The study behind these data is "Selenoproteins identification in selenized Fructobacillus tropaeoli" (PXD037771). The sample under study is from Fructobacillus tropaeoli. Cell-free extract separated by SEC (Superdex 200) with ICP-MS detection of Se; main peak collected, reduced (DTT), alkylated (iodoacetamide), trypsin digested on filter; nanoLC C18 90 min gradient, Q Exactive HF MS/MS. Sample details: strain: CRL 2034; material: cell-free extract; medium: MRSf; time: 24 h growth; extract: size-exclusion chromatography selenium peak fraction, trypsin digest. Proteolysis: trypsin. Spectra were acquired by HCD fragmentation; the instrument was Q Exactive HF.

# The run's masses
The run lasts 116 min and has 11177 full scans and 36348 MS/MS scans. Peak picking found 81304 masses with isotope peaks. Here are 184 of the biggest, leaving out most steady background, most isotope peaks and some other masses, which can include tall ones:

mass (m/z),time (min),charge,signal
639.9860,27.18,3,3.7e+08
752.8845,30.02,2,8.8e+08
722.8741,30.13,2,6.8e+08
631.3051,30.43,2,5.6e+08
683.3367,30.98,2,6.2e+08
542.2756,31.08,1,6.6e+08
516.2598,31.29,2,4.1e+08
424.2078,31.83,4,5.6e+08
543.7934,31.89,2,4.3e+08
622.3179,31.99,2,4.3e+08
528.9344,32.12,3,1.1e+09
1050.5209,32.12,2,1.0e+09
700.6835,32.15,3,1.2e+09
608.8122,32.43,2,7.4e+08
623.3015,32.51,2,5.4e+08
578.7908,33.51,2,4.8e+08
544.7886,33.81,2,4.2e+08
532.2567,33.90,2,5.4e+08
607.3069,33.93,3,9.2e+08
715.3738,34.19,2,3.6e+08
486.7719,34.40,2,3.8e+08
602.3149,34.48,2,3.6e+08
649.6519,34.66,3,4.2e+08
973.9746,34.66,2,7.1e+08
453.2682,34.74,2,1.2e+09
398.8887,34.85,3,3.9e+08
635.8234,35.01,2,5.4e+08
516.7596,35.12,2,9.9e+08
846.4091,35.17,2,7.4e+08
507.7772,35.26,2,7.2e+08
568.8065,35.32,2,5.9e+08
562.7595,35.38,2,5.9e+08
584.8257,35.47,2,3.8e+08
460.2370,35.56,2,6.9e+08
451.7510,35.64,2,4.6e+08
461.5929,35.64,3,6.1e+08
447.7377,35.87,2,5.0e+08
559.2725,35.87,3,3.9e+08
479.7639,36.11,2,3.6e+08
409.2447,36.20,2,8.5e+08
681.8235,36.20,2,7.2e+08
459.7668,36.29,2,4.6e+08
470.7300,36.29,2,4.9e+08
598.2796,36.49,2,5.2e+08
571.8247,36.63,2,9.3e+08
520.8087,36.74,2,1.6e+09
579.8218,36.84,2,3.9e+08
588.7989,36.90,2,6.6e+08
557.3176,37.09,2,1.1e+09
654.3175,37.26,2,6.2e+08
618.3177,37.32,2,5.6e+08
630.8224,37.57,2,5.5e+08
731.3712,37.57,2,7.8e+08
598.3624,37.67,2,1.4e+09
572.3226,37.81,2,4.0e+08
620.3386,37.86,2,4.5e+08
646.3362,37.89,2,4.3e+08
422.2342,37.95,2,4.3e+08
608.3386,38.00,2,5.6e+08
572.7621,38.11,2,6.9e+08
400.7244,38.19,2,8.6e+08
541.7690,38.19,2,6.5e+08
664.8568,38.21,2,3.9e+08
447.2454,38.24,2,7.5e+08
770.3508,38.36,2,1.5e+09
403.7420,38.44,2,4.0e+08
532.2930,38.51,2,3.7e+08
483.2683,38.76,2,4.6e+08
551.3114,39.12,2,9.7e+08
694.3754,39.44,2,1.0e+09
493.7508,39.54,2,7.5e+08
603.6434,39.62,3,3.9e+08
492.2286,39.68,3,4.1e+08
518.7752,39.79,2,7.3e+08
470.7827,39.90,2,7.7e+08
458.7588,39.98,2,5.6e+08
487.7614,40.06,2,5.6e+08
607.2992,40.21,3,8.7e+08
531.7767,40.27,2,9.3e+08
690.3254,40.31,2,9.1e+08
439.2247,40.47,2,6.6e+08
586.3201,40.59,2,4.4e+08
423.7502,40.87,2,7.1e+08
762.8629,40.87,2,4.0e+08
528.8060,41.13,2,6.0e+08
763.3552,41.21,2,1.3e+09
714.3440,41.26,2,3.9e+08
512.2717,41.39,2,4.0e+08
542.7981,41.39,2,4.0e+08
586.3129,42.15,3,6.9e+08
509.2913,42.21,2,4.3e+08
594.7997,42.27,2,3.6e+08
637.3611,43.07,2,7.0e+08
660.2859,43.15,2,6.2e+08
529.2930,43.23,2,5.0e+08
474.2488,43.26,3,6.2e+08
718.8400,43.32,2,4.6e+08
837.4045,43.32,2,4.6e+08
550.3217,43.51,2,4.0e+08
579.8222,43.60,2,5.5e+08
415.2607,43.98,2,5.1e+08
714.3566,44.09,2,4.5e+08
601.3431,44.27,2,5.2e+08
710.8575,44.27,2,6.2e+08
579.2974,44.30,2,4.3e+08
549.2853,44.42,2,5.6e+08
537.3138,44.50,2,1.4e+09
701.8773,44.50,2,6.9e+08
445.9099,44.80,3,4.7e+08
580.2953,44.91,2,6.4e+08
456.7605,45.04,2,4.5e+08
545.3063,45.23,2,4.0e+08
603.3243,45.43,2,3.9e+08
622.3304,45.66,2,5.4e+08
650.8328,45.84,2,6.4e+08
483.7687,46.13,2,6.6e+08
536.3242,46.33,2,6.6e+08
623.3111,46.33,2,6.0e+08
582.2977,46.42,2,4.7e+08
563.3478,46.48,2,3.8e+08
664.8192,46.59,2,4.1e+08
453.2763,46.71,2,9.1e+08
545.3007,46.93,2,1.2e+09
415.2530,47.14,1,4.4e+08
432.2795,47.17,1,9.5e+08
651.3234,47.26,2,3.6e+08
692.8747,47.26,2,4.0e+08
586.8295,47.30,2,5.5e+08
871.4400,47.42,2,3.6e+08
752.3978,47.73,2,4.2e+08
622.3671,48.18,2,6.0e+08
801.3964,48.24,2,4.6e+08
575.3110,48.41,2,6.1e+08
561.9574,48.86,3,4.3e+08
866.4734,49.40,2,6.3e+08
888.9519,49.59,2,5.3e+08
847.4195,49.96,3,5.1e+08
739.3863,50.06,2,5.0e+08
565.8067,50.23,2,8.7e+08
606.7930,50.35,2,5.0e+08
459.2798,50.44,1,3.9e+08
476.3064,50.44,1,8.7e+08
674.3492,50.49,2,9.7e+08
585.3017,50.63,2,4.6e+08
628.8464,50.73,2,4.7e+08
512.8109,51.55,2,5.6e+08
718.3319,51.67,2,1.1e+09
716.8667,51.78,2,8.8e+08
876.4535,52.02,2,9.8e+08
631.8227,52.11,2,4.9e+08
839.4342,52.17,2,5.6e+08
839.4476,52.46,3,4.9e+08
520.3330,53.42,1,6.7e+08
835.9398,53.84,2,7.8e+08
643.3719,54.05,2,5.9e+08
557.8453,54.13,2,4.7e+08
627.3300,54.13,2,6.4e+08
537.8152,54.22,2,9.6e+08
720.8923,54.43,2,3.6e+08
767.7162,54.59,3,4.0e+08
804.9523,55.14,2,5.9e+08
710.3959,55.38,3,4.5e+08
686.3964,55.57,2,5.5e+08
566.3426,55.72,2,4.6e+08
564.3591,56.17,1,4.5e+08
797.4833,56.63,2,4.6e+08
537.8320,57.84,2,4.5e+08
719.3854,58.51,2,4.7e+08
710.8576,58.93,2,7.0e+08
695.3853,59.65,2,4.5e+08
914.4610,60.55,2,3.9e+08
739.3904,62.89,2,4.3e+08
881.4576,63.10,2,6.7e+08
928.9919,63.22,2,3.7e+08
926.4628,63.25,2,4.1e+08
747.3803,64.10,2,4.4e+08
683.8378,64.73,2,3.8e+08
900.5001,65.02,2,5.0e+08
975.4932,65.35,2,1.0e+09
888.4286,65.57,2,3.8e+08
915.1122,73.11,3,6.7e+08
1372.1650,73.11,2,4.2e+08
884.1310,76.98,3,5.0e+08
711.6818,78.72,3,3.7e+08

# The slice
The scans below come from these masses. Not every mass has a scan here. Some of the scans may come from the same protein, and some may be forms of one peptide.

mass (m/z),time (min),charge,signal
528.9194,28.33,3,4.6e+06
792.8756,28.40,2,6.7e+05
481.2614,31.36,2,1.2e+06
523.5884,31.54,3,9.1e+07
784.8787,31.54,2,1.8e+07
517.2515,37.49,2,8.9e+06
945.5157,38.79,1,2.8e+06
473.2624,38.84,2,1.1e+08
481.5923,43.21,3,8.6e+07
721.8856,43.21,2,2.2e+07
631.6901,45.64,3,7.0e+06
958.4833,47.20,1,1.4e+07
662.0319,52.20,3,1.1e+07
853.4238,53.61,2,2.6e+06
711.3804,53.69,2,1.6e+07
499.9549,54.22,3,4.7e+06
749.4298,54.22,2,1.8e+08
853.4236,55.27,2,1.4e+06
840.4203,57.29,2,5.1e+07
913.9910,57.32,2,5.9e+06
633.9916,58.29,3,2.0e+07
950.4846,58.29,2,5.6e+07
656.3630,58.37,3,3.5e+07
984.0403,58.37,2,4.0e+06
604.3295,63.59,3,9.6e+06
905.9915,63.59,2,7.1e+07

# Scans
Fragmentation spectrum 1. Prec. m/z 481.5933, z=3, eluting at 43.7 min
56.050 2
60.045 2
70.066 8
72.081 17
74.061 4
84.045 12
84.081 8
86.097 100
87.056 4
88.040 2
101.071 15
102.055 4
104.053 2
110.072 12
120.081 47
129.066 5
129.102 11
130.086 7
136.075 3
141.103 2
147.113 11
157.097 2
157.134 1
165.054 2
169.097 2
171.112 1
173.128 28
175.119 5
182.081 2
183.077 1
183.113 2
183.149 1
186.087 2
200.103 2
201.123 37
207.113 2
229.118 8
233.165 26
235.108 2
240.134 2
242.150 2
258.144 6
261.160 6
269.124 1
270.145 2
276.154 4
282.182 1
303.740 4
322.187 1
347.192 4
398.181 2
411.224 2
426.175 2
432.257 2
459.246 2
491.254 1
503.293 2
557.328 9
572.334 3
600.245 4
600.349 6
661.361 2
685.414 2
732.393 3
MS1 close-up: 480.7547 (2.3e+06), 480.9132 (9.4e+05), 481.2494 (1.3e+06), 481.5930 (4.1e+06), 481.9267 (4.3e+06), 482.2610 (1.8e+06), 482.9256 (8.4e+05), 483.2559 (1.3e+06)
Peak annotations:
mz,ion
60.045,imm S
70.066,imm P
74.061,y1²⁺
84.045,imm E-H2O
84.081,imm K-NH3
86.097,imm L/I
87.056,imm N
102.055,imm E
110.072,imm H
120.081,imm F
129.102,y1-H2O
130.086,y1-NH3
147.113,y1
173.128,SL-CO internal
183.113,SL-H2O internal
201.123,SL internal
207.113,FS-CO internal
233.165,a2
235.108,FS internal
258.144,y2-H2O
261.160,b2
276.154,y2
282.182,PLA internal
347.192,y3
411.224,PLAE internal
426.175,SSNH internal
557.328,y5
Proposed peptide: LFSLSSNHPLAEK (strong, 90%)

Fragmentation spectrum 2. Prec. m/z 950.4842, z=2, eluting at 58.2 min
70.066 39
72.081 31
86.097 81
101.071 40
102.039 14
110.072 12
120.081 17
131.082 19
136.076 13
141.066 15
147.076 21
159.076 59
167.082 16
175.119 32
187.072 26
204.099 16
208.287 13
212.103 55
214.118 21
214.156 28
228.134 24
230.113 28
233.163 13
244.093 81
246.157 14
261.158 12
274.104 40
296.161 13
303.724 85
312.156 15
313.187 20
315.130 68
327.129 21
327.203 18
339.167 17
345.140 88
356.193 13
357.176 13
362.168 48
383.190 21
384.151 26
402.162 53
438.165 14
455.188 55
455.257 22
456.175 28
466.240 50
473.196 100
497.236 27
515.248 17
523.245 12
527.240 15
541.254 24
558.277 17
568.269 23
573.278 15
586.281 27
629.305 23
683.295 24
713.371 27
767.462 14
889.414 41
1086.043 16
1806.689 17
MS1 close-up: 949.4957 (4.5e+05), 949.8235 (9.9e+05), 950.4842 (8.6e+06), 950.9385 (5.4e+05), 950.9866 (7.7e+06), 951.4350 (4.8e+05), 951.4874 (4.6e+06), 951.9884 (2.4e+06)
Peak annotations:
mz,ion
70.066,imm P
72.081,imm V
86.097,imm L/I
101.071,imm Q
131.082,a2
136.076,imm Y
141.066,b2-H2O
159.076,b2
175.119,y1
187.072,AD internal
212.103,b3-H2O
214.118,NV internal
228.134,IN internal
230.113,b3
244.093,DQ internal
246.157,y2
274.104,SAD internal
313.187,NVV internal
315.130,ADQ internal
327.129,b4-H2O
327.203,INV internal
345.140,b4
356.193,QIN internal
357.176,DQI internal
402.162,SADQ internal
455.188,b5-H2O
456.175,b5-NH3
466.240,y4
473.196,b5
568.269,b6-H2O
586.281,b6
629.305,y5
683.295,b7-NH3
889.414,y7
Proposed peptide: ASADQINVVLPYYGYAR (very strong, 99%)

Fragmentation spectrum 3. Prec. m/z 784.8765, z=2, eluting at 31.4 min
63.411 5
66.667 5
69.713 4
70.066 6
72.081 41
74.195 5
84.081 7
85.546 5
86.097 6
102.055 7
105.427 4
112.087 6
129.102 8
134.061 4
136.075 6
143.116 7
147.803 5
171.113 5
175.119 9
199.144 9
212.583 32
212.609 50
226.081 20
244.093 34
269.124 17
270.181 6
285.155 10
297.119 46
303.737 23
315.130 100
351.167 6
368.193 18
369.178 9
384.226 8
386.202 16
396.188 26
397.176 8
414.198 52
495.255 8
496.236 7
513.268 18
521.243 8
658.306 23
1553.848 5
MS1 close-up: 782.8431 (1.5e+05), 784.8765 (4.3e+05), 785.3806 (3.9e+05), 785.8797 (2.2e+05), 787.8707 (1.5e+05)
Peak annotations:
mz,ion
70.066,imm P
72.081,imm V
102.055,a1
112.087,imm R-NH3
171.113,AV internal
175.119,y1
199.144,VV internal
226.081,b2-H2O
244.093,b2
270.181,AVV internal
285.155,NAV internal
297.119,b3-H2O
315.130,b3
384.226,NAVV internal
386.202,a4
396.188,b4-H2O
414.198,b4
495.255,b5-H2O
496.236,b5-NH3
513.268,b5
658.306,y6
Proposed peptide: ENAVVVSPDHGGMTR (very strong, 99%)

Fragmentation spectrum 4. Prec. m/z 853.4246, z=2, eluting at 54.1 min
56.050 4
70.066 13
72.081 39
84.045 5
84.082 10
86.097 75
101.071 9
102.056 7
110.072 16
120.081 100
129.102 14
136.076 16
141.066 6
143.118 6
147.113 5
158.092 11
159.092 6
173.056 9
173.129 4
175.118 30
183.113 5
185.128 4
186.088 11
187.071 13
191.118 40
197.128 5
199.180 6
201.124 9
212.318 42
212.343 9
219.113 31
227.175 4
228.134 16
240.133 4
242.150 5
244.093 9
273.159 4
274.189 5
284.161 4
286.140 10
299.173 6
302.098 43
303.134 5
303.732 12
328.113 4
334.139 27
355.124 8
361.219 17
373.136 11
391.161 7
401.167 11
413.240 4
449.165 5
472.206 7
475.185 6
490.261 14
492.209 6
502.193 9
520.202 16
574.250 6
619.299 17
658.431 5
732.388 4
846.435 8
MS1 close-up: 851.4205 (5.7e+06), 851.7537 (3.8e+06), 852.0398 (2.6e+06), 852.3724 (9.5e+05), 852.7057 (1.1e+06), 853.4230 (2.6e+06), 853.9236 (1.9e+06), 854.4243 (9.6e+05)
Peak annotations:
mz,ion
72.081,imm V
84.045,imm E-H2O
86.097,imm L/I
101.071,imm Q
102.056,imm E
120.081,imm F
158.092,y1-NH3
173.056,DG internal
175.118,y1
187.071,AD internal
191.118,a2
219.113,b2
228.134,VQ internal
242.150,QI internal
244.093,ADG internal
274.189,y2
286.140,GEV internal
302.098,DGE internal
334.139,b3
361.219,y3
373.136,ADGE internal
391.161,b4
401.167,DGEV internal
490.261,y4
492.209,a5
502.193,b5-H2O
520.202,b5
619.299,y5
732.388,y6
846.435,y7
Proposed peptide: FADGEVQINIEESVR (very strong, 99%)

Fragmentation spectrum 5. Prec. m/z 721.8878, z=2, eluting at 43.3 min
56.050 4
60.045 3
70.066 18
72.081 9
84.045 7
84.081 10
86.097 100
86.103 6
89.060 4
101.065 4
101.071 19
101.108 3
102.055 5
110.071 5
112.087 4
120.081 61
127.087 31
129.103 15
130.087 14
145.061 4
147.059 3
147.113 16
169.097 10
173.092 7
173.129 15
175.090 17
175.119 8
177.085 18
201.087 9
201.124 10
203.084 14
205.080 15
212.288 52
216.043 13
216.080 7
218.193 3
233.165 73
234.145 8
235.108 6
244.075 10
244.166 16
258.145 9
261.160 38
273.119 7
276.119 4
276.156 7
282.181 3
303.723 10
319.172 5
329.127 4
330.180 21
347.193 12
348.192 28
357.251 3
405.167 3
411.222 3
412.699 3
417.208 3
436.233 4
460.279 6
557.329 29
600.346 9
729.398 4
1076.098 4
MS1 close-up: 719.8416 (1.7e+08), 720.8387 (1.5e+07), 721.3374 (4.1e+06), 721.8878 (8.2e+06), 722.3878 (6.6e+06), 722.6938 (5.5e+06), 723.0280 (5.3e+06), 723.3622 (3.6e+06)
The same neutral mass as scan 1, in a different charge state and at about the same time. Shared peaks include scan 1's b2, y1, y2, y3 and y5.
Peak annotations:
mz,ion
60.045,imm S
70.066,imm P
84.045,imm E-H2O
84.081,imm K-NH3
86.097,imm L/I
101.108,imm K
102.055,imm E
110.071,imm H
120.081,imm F
129.103,y1-H2O
130.087,y1-NH3
147.113,y1
173.092,AE-CO internal
173.129,SL-CO internal
201.087,AE internal
201.124,SL internal
233.165,a2
235.108,FS internal
258.145,y2-H2O
261.160,b2
276.156,y2
282.181,PLA internal
330.180,b3-H2O
347.193,y3
348.192,b3
411.222,PLAE internal
460.279,y4
557.329,y5
Proposed peptide: LFSLSSNHPLAEK (very strong, 99%)

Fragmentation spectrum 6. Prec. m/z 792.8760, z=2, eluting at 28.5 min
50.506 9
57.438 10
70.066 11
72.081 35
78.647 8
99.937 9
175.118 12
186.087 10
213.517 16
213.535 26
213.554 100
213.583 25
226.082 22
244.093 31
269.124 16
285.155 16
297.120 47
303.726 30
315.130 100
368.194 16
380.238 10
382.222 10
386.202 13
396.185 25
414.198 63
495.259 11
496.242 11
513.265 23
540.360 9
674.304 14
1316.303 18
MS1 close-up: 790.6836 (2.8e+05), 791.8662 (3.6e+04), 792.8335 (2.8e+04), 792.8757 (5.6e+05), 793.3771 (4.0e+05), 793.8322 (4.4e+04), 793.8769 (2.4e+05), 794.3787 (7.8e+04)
Compared with scan 3, the neutral mass is about 16.00 Da heavier. The peaks in common include that scan's b2, b3, b4, b5 and y1. Shifted by that mass: scan 3's y6 to 674.304.
Peak annotations:
mz,ion
70.066,imm P
72.081,imm V
175.118,y1
186.087,NA internal
226.082,b2-H2O
244.093,b2
285.155,NAV internal
297.120,b3-H2O
315.130,b3
386.202,a4
396.185,b4-H2O
414.198,b4
495.259,b5-H2O
496.242,b5-NH3
513.265,b5
674.304,y6
Proposed peptide: ENAVVVSPDHGGM[+15.9949]TR (strong, 90%)

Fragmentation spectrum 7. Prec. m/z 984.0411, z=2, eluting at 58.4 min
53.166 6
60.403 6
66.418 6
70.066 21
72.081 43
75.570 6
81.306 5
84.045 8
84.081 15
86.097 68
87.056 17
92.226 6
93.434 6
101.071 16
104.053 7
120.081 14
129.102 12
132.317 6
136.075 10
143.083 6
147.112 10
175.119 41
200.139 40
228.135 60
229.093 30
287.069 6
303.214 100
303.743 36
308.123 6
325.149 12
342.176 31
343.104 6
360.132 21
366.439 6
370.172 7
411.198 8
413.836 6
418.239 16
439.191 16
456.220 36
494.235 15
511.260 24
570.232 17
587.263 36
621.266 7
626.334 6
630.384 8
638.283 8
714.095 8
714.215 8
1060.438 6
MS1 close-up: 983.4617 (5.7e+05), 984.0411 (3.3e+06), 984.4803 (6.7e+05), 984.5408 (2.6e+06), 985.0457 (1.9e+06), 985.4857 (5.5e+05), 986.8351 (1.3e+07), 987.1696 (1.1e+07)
Peak annotations:
mz,ion
70.066,imm P
72.081,imm V
84.045,imm E-H2O
84.081,imm K-NH3
86.097,imm L/I
87.056,a1
104.053,imm M
175.119,y1
200.139,a2
228.135,b2
229.093,NN internal
303.214,y2
325.149,b3-NH3
342.176,b3
360.132,NNM internal
418.239,y3
439.191,b4-NH3
456.220,b4
570.232,b5-NH3
587.263,b5
630.384,y5
Proposed peptide: NLNNMLGLEAPVAVIDKR (strong, 90%)

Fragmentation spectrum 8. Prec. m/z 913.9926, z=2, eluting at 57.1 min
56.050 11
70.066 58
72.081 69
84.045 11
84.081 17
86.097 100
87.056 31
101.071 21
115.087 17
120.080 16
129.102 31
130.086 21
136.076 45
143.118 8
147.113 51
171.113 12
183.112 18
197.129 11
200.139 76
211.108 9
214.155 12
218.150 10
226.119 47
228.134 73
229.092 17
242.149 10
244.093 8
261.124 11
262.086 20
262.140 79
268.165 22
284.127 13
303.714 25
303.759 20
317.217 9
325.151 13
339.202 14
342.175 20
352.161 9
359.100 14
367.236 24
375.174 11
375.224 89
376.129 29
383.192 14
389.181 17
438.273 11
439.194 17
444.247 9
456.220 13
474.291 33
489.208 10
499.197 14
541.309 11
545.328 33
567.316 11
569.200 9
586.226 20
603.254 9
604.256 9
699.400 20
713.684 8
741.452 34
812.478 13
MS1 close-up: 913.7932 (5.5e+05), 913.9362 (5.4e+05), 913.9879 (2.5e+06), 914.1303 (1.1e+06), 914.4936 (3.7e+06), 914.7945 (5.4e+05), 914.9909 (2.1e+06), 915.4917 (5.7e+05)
Relative to scan 7, this peptide measures about 140.10 Da lighter. Recurring here: scan 7's b2, b3 and b4.
Peak annotations:
mz,ion
70.066,imm P
72.081,imm V
84.045,imm E-H2O
84.081,imm K-NH3
86.097,imm L/I
87.056,a1
129.102,y1-H2O
130.086,y1-NH3
143.118,LG-CO internal
147.113,y1
171.113,LG internal
197.129,PV internal
200.139,a2
211.108,b2-NH3
228.134,b2
229.092,NN internal
261.124,M[+15.9949]L internal
262.086,NM[+15.9949] internal
262.140,y2
268.165,APV internal
325.151,b3-NH3
339.202,APVA internal
342.175,b3
367.236,PVAV internal
375.224,y3
376.129,NNM[+15.9949] internal
439.194,b4-NH3
456.220,b4
474.291,y4
545.328,y5
586.226,b5-NH3
603.254,b5
741.452,y7
Proposed peptide: NLNNM[+15.9949]LGLEAPVAVIDK (very strong, 99%)

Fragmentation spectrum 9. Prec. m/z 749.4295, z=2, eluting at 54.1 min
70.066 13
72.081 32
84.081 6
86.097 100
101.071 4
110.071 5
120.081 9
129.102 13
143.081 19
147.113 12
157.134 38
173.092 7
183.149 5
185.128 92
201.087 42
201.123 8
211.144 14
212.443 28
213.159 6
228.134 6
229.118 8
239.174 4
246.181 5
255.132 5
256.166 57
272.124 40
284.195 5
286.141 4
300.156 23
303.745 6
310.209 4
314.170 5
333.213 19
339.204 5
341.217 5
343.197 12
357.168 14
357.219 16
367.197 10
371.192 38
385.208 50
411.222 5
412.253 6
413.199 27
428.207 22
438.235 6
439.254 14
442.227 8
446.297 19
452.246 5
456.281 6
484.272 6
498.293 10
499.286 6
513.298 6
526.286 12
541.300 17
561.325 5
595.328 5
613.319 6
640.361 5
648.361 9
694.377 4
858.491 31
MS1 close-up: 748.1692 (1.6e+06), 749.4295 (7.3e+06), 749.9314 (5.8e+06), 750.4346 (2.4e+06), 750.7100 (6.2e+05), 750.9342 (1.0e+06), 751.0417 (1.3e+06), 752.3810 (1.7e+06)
Peak annotations:
mz,ion
70.066,imm P
72.081,imm V
84.081,imm K-NH3
86.097,imm L/I
129.102,y1-H2O
143.081,AA internal
147.113,y1
157.134,a2
173.092,AE-CO internal
183.149,PL-CO internal
185.128,b2
201.087,AE internal
201.123,LS internal
211.144,PL internal
229.118,EV internal
246.181,y2
256.166,b3
272.124,AAE internal
286.141,EVG internal
300.156,AEV internal
333.213,y3
367.197,b4-H2O
371.192,AAEV internal
385.208,b4
446.297,y4
456.281,a5
484.272,b5
499.286,y10-NH3²⁺
526.286,PLSDI internal
541.300,b6
561.325,y5
613.319,PLSDIS internal
640.361,b7
648.361,y6
858.491,y8
Proposed peptide: IAAEVGVPLSDISVK (very strong, 99%)

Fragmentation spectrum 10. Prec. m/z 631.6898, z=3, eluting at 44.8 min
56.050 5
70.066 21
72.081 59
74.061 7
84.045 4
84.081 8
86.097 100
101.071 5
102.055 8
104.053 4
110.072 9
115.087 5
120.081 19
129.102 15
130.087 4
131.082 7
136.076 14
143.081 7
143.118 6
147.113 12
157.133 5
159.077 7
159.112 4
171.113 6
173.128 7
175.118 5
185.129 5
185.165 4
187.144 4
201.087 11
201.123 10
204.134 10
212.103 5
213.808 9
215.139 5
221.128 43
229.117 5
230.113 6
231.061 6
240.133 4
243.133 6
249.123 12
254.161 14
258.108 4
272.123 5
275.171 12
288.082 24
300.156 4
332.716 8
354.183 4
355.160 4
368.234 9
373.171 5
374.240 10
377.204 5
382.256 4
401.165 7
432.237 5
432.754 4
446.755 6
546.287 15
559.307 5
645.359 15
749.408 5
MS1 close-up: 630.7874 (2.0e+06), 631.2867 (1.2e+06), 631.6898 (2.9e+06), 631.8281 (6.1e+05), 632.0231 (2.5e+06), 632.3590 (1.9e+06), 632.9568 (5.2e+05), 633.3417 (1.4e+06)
Peak annotations:
mz,ion
70.066,imm P
72.081,imm V
74.061,y1²⁺
84.045,imm E-H2O
84.081,imm K-NH3
86.097,imm L/I
102.055,imm E
129.102,y1-H2O
130.087,y1-NH3
143.118,VA-CO internal
147.113,y1
171.113,VA internal
173.128,SI-CO internal
201.087,AE internal
201.123,SI internal
204.134,y2
212.103,PN internal
229.117,EV internal
254.161,b2
272.123,VGD internal
275.171,y3
300.156,VAE internal
373.171,EVGS internal
374.240,y4
382.256,b3
446.755,b8²⁺
546.287,y6
559.307,b11-H2O²⁺
645.359,y7
Proposed peptide: RPKPNVAEVGSIVGDVAGK (very strong, 99%)

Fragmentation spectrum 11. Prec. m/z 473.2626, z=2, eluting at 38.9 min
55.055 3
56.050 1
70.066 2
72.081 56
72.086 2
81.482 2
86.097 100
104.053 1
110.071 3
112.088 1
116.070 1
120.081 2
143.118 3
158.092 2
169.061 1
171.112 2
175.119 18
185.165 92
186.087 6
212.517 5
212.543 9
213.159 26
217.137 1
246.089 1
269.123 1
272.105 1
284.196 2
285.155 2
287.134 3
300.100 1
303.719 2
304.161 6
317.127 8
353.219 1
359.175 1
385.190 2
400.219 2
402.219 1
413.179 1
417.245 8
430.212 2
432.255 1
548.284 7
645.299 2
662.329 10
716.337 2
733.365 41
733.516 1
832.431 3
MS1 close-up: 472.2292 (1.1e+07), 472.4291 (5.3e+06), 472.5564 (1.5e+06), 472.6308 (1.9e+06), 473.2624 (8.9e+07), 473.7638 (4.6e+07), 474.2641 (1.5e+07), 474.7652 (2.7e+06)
Peak annotations:
mz,ion
72.081,imm V
86.097,imm L/I
104.053,imm M
112.088,imm R-NH3
143.118,VA-CO internal
158.092,y1-NH3
171.112,VA internal
175.119,y1
185.165,a2
186.087,AN internal
213.159,b2
246.089,NM internal
284.196,b3
285.155,VAN internal
287.134,y2-NH3
304.161,y2
317.127,ANM internal
359.175,NMI internal
400.219,y3-NH3
417.245,y3
430.212,ANMI internal
548.284,y4
645.299,y5-NH3
662.329,y5
716.337,y6-NH3
733.365,y6
832.431,y7
Proposed peptide: LVANMIER (very strong, 99%)

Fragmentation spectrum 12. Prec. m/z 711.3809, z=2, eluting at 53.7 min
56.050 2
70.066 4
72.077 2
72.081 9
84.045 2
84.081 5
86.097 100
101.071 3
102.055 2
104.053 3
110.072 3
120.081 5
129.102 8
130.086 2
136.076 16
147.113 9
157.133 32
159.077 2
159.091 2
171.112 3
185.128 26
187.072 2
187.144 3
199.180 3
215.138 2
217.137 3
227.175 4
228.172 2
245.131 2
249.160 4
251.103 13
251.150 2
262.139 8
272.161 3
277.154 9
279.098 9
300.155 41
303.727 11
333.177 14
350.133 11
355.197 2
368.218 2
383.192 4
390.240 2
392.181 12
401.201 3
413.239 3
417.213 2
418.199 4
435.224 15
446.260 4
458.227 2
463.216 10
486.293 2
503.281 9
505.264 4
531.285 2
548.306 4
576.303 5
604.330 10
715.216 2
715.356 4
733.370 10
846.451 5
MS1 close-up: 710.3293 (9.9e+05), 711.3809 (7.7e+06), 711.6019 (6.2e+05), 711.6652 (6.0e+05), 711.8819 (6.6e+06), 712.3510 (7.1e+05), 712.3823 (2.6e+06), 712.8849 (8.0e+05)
Peak annotations:
mz,ion
84.045,imm E-H2O
84.081,imm K-NH3
86.097,imm L/I
102.055,imm E
129.102,y1-H2O
130.086,y1-NH3
136.076,imm Y
147.113,y1
157.133,a2
159.077,TG internal
171.112,GI internal
185.128,b2
187.072,AD internal
199.180,LI-CO internal
227.175,LI internal
249.160,YL-CO internal
251.103,DY-CO internal
262.139,y2
272.161,a3
277.154,YL internal
279.098,DY internal
300.155,b3
333.177,y3
350.133,ADY internal
390.240,YLI internal
392.181,DYL internal
401.201,IETG internal
435.224,a4
446.260,y4
463.216,b4
503.281,y5
505.264,DYLI internal
548.306,a5
576.303,b5
604.330,y6
715.356,y7-H2O
733.370,y7
846.451,y8
Proposed peptide: LADYLIETGIADK (very strong, 99%)

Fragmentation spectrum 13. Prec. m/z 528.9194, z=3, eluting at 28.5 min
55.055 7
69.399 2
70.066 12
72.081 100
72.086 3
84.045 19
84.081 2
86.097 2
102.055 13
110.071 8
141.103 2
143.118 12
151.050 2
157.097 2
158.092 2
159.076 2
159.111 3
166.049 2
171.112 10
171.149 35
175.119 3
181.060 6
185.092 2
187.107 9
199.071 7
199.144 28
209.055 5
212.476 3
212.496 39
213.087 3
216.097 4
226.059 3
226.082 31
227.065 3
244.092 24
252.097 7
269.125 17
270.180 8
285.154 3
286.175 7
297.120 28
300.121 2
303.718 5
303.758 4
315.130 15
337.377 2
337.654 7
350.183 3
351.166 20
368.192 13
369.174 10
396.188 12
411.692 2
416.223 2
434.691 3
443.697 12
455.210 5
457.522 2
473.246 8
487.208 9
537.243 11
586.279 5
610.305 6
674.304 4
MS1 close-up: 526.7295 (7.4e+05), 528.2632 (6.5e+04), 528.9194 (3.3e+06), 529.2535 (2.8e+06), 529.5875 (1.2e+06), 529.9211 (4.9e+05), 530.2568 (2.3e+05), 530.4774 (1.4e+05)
The same neutral mass as scan 6, at another charge and at about the same time. Shared peaks include scan 6's b2, b3, y1 and y6.
Peak annotations:
mz,ion
70.066,imm P
72.081,imm V
84.045,imm E-H2O
102.055,a1
110.071,imm H
143.118,AV-CO internal
157.097,SP-CO internal
158.092,y1-NH3
159.111,VS-CO internal
171.112,AV internal
171.149,VV-CO internal
175.119,y1
185.092,SP internal
187.107,VS internal
199.144,VV internal
213.087,PD internal
216.097,a2
226.082,b2-H2O
227.065,b2-NH3
244.092,b2
269.125,y5²⁺
270.180,AVV internal
285.154,NAV internal
286.175,VVS internal
297.120,b3-H2O
300.121,SPD internal
315.130,b3
337.654,y6²⁺
396.188,b4-H2O
416.223,y4-CH4SO
434.691,y8-H2O²⁺
443.697,y8²⁺
455.210,y9-CH4SO²⁺
473.246,y5-CH4SO
487.208,y9²⁺
537.243,y5
586.279,y11²⁺
610.305,y6-CH4SO
674.304,y6
Proposed peptide: ENAVVVSPDHGGM[+15.9949]TR (very strong, 99%)

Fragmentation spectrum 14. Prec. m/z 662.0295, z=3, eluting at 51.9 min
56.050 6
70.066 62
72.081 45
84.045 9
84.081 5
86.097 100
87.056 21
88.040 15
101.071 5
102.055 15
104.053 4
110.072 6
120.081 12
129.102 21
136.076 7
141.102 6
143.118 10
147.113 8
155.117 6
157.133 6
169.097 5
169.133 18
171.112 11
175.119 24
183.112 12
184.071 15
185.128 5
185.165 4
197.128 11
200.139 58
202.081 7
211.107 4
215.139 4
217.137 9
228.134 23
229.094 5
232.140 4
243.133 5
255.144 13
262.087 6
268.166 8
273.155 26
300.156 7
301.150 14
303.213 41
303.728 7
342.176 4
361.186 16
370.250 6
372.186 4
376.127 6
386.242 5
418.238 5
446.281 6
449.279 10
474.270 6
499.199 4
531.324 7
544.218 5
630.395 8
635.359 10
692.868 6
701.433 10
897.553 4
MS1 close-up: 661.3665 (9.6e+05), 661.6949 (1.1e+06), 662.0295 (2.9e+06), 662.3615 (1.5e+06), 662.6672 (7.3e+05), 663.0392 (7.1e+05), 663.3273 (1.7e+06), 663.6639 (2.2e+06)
Peak annotations:
mz,ion
70.066,imm P
72.081,imm V
84.045,imm E-H2O
84.081,imm K-NH3
86.097,imm L/I
87.056,a1
88.040,imm D
102.055,imm E
104.053,imm M
141.102,AP-CO internal
143.118,LG-CO internal
169.097,AP internal
169.133,PV-CO internal
171.112,LG internal
175.119,y1
197.128,PV internal
200.139,a2
211.107,b2-NH3
215.139,LE-CO internal
228.134,b2
229.094,NN internal
243.133,LE internal
262.087,NM[+15.9949] internal
268.166,APV internal
300.156,GLE internal
303.213,y2
342.176,b3
376.127,NNM[+15.9949] internal
418.238,y3
449.279,y8²⁺
531.324,y4
630.395,y5
701.433,y6
897.553,y8
Proposed peptide: NLNNM[+15.9949]LGLEAPVAVIDKR as its M+1 isotope (very strong, 99%)

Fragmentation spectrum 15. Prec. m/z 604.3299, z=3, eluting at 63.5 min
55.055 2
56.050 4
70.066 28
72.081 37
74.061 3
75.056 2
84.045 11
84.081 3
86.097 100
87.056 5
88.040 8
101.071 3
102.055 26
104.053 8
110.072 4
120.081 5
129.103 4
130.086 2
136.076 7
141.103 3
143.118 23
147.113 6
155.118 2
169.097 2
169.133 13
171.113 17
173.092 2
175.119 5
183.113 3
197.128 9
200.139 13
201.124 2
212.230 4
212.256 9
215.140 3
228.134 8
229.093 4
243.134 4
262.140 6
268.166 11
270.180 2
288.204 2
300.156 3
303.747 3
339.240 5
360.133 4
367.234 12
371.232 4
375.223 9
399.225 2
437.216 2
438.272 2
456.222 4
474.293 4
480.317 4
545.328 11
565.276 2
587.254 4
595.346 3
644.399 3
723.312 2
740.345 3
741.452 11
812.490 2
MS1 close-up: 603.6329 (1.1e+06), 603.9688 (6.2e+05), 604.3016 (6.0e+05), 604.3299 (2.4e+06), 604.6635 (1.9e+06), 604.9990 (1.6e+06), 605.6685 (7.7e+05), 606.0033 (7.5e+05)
Compared with scan 8, the neutral mass is about 16.00 Da lighter. Recurring here: scan 8's b2, b4, y1, y2, y3, y4, y5 and y7. Shifted by that mass: scan 8's b5 to 587.254.
Peak annotations:
mz,ion
70.066,imm P
72.081,imm V
74.061,y1²⁺
84.045,imm E-H2O
84.081,imm K-NH3
86.097,imm L/I
87.056,a1
88.040,imm D
102.055,imm E
104.053,imm M
129.103,y1-H2O
130.086,y1-NH3
141.103,AP-CO internal
143.118,LG-CO internal
147.113,y1
169.097,AP internal
169.133,PV-CO internal
171.113,LG internal
197.128,PV internal
200.139,a2
215.140,LE-CO internal
228.134,b2
229.093,NN internal
243.134,LE internal
262.140,y2
268.166,APV internal
270.180,VAV internal
300.156,GLE internal
360.133,NNM internal
367.234,PVAV internal
371.232,y7²⁺
375.223,y3
399.225,AVID internal
456.222,b4
474.293,y4
480.317,PVAVI internal
545.328,y5
587.254,b5
595.346,PVAVID internal
644.399,y6
740.345,b7-NH3
741.452,y7
812.490,y8
Proposed peptide: NLNNMLGLEAPVAVIDK (very strong, 99%)

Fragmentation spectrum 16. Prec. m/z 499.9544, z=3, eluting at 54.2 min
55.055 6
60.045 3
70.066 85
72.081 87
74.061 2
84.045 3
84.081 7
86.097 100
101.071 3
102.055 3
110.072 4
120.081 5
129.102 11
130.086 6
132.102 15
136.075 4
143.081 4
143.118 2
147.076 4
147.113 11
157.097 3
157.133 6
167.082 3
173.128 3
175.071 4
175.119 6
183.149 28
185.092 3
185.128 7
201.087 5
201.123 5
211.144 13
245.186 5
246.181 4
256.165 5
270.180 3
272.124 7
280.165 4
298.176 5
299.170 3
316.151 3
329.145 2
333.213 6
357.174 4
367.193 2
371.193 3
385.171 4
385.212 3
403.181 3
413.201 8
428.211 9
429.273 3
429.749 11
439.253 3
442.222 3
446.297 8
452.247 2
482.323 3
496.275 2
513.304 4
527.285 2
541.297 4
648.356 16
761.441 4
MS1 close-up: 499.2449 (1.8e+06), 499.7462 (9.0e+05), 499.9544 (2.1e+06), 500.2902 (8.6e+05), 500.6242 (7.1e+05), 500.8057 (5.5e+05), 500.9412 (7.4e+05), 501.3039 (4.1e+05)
Same neutral mass as scan 9, in a different charge state and at about the same time. The peaks in common include that scan's b3, b4, b6, y1, y2, y3, y4 and y6.
Peak annotations:
mz,ion
60.045,imm S
70.066,imm P
72.081,imm V
74.061,y1²⁺
84.045,imm E-H2O
84.081,imm K-NH3
86.097,imm L/I
102.055,imm E
129.102,y1-H2O
130.086,y1-NH3
143.081,AA internal
147.113,y1
157.097,VG internal
157.133,a2
173.128,LS-CO internal
183.149,PL-CO internal
185.128,b2
201.087,AE internal
201.123,LS internal
211.144,PL internal
246.181,y2
256.165,b3
272.124,AAE internal
280.165,PLS-H2O internal
298.176,PLS internal
316.151,LSD internal
333.213,y3
357.174,AEVG internal
367.193,b4-H2O
371.193,AAEV internal
385.212,b4
403.181,SDIS internal
413.201,PLSD internal
429.273,y4-NH3
429.749,y8²⁺
446.297,y4
513.304,a6
541.297,b6
648.356,y6
761.441,y7
Proposed peptide: IAAEVGVPLSDISVK (very strong, 99%)

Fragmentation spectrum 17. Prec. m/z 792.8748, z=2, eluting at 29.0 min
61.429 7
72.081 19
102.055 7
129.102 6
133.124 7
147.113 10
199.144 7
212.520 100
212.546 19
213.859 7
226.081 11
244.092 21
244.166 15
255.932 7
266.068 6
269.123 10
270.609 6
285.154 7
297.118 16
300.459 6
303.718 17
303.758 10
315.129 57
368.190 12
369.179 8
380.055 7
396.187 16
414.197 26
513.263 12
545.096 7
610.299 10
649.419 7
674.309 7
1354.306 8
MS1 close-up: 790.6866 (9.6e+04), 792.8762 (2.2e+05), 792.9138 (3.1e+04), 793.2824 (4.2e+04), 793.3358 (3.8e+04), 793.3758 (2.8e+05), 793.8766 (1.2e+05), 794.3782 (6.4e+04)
The same precursor as scan 6 and at about the same time. Recurring here: that scan's b2, b3, b4 and b5.
Peak annotations:
mz,ion
72.081,imm V
102.055,a1
226.081,b2-H2O
244.092,b2
285.154,NAV internal
297.118,b3-H2O
315.129,b3
396.187,b4-H2O
414.197,b4
513.263,b5
Proposed peptide: ENAVVVSPDHGGM[+15.9949]TR (strong, 90%)

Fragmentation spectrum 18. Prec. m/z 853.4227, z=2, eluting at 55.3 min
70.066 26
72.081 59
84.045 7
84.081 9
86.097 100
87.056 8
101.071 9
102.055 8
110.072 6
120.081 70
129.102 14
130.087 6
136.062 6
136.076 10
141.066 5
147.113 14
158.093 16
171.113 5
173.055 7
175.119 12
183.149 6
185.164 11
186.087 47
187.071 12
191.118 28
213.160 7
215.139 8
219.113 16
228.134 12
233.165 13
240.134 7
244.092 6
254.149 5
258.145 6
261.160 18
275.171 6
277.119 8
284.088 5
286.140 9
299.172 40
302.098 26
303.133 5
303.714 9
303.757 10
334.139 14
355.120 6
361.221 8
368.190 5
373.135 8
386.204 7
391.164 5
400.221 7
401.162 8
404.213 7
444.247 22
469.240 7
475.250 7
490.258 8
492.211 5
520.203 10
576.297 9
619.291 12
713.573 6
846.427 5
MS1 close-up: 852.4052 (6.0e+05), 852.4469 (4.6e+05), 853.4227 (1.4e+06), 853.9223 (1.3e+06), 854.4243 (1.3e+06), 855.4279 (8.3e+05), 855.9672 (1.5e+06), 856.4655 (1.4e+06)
The same precursor as scan 4. The peaks in common include that scan's b2, b3, b4, b5, y1, y3, y4 and y7.
Peak annotations:
mz,ion
72.081,imm V
84.045,imm E-H2O
86.097,imm L/I
87.056,imm N
101.071,imm Q
102.055,imm E
120.081,imm F
158.093,y1-NH3
175.119,y1
191.118,a2
219.113,b2
244.092,ADG internal
284.088,DGE-H2O internal
286.140,GEV internal
302.098,DGE internal
334.139,b3
361.221,y3
373.135,ADGE internal
391.164,b4
490.258,y4
492.211,a5
520.203,b5
846.427,y7
Proposed peptide: FADGEVQINIEESVR (very strong, 99%)
Probable second peptide in the scan: NAITSLGGFGPITAEQK [z=2] - y1 147.113, b2 186.087, y2 275.171, b3 299.172, b4 400.221, y3 404.213, y4 475.250, y5 576.297

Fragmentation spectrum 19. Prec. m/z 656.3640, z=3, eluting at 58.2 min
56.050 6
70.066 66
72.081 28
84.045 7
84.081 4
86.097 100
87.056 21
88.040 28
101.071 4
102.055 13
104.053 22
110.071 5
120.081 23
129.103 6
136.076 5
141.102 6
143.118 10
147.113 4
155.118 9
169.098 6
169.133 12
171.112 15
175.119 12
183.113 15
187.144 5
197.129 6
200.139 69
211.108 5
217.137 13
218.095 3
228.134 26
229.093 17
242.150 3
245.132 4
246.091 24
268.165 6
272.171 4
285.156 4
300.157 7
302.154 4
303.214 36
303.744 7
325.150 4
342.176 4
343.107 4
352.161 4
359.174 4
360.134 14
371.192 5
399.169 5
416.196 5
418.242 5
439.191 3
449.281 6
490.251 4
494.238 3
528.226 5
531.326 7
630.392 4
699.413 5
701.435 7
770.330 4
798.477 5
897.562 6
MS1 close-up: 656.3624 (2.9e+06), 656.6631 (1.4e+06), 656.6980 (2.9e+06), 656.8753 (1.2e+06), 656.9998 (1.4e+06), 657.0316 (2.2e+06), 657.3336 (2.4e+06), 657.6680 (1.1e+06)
Same neutral mass as scan 7, at another charge and at about the same time. Shared peaks include scan 7's b2, b3, y1, y2, y3 and y5.
Peak annotations:
mz,ion
70.066,imm P
72.081,imm V
84.045,imm E-H2O
84.081,imm K-NH3
86.097,imm L/I
87.056,a1
88.040,imm D
102.055,imm E
104.053,imm M
141.102,AP-CO internal
143.118,LG-CO internal
169.098,AP internal
169.133,PV-CO internal
171.112,LG internal
175.119,y1
197.129,PV internal
200.139,a2
211.108,b2-NH3
217.137,ML-CO internal
218.095,NM-CO internal
228.134,b2
229.093,NN internal
245.132,ML internal
246.091,NM internal
268.165,APV internal
300.157,GLE internal
302.154,MLG internal
303.214,y2
325.150,b3-NH3
342.176,b3
359.174,NML internal
360.134,NNM internal
371.192,GLEA internal
416.196,NMLG internal
418.242,y3
439.191,b4-NH3
449.281,y8²⁺
531.326,y4
630.392,y5
701.435,y6
897.562,y8
Proposed peptide: NLNNMLGLEAPVAVIDKR (very strong, 99%)

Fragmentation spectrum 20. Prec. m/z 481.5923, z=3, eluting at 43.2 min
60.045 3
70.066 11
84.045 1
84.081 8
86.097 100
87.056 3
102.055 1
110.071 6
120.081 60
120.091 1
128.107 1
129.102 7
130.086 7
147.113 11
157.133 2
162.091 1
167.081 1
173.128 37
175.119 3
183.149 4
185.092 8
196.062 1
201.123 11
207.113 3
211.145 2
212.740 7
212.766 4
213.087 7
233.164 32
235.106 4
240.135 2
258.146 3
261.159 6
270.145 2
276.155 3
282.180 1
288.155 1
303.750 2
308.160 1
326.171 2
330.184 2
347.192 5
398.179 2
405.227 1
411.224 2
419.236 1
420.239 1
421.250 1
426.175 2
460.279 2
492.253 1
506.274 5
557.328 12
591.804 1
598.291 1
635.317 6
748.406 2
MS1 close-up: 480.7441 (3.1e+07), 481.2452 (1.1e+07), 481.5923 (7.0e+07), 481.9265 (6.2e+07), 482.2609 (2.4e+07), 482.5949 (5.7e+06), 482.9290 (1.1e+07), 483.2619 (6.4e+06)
The same precursor as scan 1 and at about the same time. Shared peaks include scan 1's b2, y1, y2, y3 and y5.
Peak annotations:
mz,ion
60.045,imm S
70.066,imm P
84.045,imm E-H2O
84.081,imm K-NH3
86.097,imm L/I
87.056,imm N
102.055,imm E
110.071,imm H
120.081,imm F
129.102,y1-H2O
130.086,y1-NH3
147.113,y1
173.128,SL-CO internal
183.149,PL-CO internal
201.123,SL internal
207.113,FS-CO internal
211.145,PL internal
233.164,a2
235.106,FS internal
258.146,y2-H2O
261.159,b2
270.145,SLS-H2O internal
276.155,y2
282.180,PLA internal
288.155,SLS internal
330.184,b3-H2O
347.192,y3
411.224,PLAE internal
419.236,HPLA internal
426.175,SSNH internal
460.279,y4
492.253,b9²⁺
557.328,y5
591.804,y11²⁺
Proposed peptide: LFSLSSNHPLAEK (very strong, 99%)

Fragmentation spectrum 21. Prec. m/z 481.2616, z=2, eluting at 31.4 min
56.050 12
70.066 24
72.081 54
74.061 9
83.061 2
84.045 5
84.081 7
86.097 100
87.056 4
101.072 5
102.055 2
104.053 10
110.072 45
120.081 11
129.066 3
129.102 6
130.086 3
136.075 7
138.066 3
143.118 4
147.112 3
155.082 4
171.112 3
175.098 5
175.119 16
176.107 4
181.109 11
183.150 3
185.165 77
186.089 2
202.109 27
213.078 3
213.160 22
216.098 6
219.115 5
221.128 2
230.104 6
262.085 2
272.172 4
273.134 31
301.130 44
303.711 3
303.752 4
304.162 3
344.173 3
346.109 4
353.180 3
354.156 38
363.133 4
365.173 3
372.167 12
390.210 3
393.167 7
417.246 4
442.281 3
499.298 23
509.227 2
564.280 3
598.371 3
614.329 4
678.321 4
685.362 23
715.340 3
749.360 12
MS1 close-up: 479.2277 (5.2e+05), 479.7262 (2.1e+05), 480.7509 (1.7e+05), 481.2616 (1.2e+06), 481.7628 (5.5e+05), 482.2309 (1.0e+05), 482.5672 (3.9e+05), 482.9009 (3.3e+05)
Compared with scan 11, this peptide measures about 16.00 Da heavier. Shared peaks include that scan's b2, y1, y2 and y3. Shifted by that mass: scan 11's y4 to 564.280, y5 to 678.321, y6 to 749.360.
Peak annotations:
mz,ion
72.081,imm V
84.045,imm E-H2O
86.097,imm L/I
87.056,imm N
102.055,imm E
104.053,imm M
175.119,y1
185.165,a2
213.160,b2
304.162,y2
417.246,y3
564.280,y4
614.329,y5-CH4SO
678.321,y5
685.362,y6-CH4SO
749.360,y6
Proposed peptide: LVANM[+15.9949]IER (very strong, 99%)

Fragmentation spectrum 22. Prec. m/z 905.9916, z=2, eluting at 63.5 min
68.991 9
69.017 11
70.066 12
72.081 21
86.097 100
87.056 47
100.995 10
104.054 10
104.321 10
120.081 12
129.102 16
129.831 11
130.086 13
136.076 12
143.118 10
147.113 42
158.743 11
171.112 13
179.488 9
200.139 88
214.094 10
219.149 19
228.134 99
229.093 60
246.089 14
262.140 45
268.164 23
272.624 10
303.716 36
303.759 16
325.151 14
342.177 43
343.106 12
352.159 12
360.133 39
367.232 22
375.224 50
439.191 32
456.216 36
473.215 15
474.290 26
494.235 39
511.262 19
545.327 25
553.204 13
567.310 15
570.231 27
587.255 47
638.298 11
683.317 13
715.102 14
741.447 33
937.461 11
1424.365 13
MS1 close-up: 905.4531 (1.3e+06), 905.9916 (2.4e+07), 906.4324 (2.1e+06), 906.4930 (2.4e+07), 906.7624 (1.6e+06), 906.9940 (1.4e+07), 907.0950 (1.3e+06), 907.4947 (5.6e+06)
Same neutral mass as scan 15, in a different charge state and at about the same time. The peaks in common include scan 15's b4, b5, y1, y2, y3, y4, y5 and y7.
Peak annotations:
mz,ion
70.066,imm P
72.081,imm V
86.097,imm L/I
87.056,a1
104.054,imm M
129.102,y1-H2O
130.086,y1-NH3
143.118,LG-CO internal
147.113,y1
171.112,LG internal
200.139,a2
228.134,b2
229.093,NN internal
246.089,NM internal
262.140,y2
268.164,APV internal
325.151,b3-NH3
342.177,b3
360.133,NNM internal
367.232,PVAV internal
375.224,y3
439.191,b4-NH3
456.216,b4
473.215,LNNM internal
474.290,y4
545.327,y5
570.231,b5-NH3
587.255,b5
683.317,b6-NH3
741.447,y7
Proposed peptide: NLNNMLGLEAPVAVIDK (very strong, 99%)

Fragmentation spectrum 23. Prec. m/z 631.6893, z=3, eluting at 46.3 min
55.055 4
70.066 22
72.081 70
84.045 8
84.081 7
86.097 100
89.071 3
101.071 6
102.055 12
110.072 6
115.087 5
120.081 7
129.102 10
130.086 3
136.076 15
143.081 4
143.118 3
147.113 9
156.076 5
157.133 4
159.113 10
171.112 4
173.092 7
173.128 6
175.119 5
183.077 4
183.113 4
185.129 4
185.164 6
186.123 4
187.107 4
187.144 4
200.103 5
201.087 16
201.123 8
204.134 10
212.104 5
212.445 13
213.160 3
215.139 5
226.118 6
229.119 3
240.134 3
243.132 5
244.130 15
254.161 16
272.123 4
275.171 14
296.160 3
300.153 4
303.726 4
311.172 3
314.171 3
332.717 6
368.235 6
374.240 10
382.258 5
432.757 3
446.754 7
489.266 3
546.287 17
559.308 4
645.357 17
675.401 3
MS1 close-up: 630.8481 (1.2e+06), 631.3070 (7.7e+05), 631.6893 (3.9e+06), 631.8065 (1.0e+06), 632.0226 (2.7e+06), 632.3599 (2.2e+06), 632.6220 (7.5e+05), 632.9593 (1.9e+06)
Same precursor as scan 10. Recurring here: that scan's b3, b8²⁺, y1, y2, y3, y4, y6 and y7.
Peak annotations:
mz,ion
70.066,imm P
72.081,imm V
84.045,imm E-H2O
84.081,imm K-NH3
86.097,imm L/I
102.055,imm E
129.102,y1-H2O
130.086,y1-NH3
143.118,VA-CO internal
147.113,y1
171.112,VA internal
173.092,AE-CO internal
173.128,SI-CO internal
183.077,AE-H2O internal
183.113,SI-H2O internal
185.164,IV-CO internal
186.123,y2-H2O
187.107,y2-NH3
201.087,AE internal
201.123,SI internal
204.134,y2
212.104,PN internal
213.160,IV internal
226.118,VGS-H2O internal
229.119,EV internal
244.130,VGS internal
254.161,b2
272.123,VGD internal
275.171,y3
300.153,VAE internal
311.172,PNV internal
374.240,y4
382.258,b3
446.754,b8²⁺
489.266,y5
546.287,y6
559.308,b11-H2O²⁺
645.357,y7
Proposed peptide: RPKPNVAEVGSIVGDVAGK (very strong, 99%)

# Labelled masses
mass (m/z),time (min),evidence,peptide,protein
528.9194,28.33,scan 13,ENAVVVSPDHGGM[+15.9949]TR,prsA
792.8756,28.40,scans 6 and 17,ENAVVVSPDHGGM[+15.9949]TR,prsA
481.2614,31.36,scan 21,LVANM[+15.9949]IER,prsA
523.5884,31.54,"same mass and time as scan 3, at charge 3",ENAVVVSPDHGGMTR,prsA
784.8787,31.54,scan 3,ENAVVVSPDHGGMTR,prsA
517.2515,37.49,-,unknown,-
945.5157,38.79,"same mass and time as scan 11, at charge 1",LVANMIER,prsA
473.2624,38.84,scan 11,LVANMIER,prsA
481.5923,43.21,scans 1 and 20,LFSLSSNHPLAEK,prsA
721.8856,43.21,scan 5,LFSLSSNHPLAEK,prsA
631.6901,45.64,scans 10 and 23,RPKPNVAEVGSIVGDVAGK,prsA
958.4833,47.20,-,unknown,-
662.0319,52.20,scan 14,NLNNM[+15.9949]LGLEAPVAVIDKR as its M+1 isotope,prsA
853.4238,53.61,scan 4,FADGEVQINIEESVR,prsA
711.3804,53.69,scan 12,LADYLIETGIADK,prsA
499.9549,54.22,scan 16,IAAEVGVPLSDISVK,prsA
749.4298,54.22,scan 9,IAAEVGVPLSDISVK,prsA
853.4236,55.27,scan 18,FADGEVQINIEESVR,prsA
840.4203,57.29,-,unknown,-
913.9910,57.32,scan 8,NLNNM[+15.9949]LGLEAPVAVIDK,prsA
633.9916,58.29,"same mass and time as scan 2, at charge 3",ASADQINVVLPYYGYAR,prsA
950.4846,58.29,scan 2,ASADQINVVLPYYGYAR,prsA
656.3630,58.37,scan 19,NLNNMLGLEAPVAVIDKR,prsA
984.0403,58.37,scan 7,NLNNMLGLEAPVAVIDKR,prsA
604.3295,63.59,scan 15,NLNNMLGLEAPVAVIDK,prsA
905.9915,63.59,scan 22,NLNNMLGLEAPVAVIDK,prsA

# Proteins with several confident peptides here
- Scans 1, 2, 3, 4, 5, 6, 7, 8, 9, 10, 11, 12, 13, 14, 15, 16, 17, 18, 19, 20, 21, 22 and 23: 10 peptides of Ribose-phosphate pyrophosphokinase (prsA, A0A3F3HGJ3). These scans cover residues 8-35, 37-51, 82-98, 113-120, 153-180 and 183-219 of its 329 residues.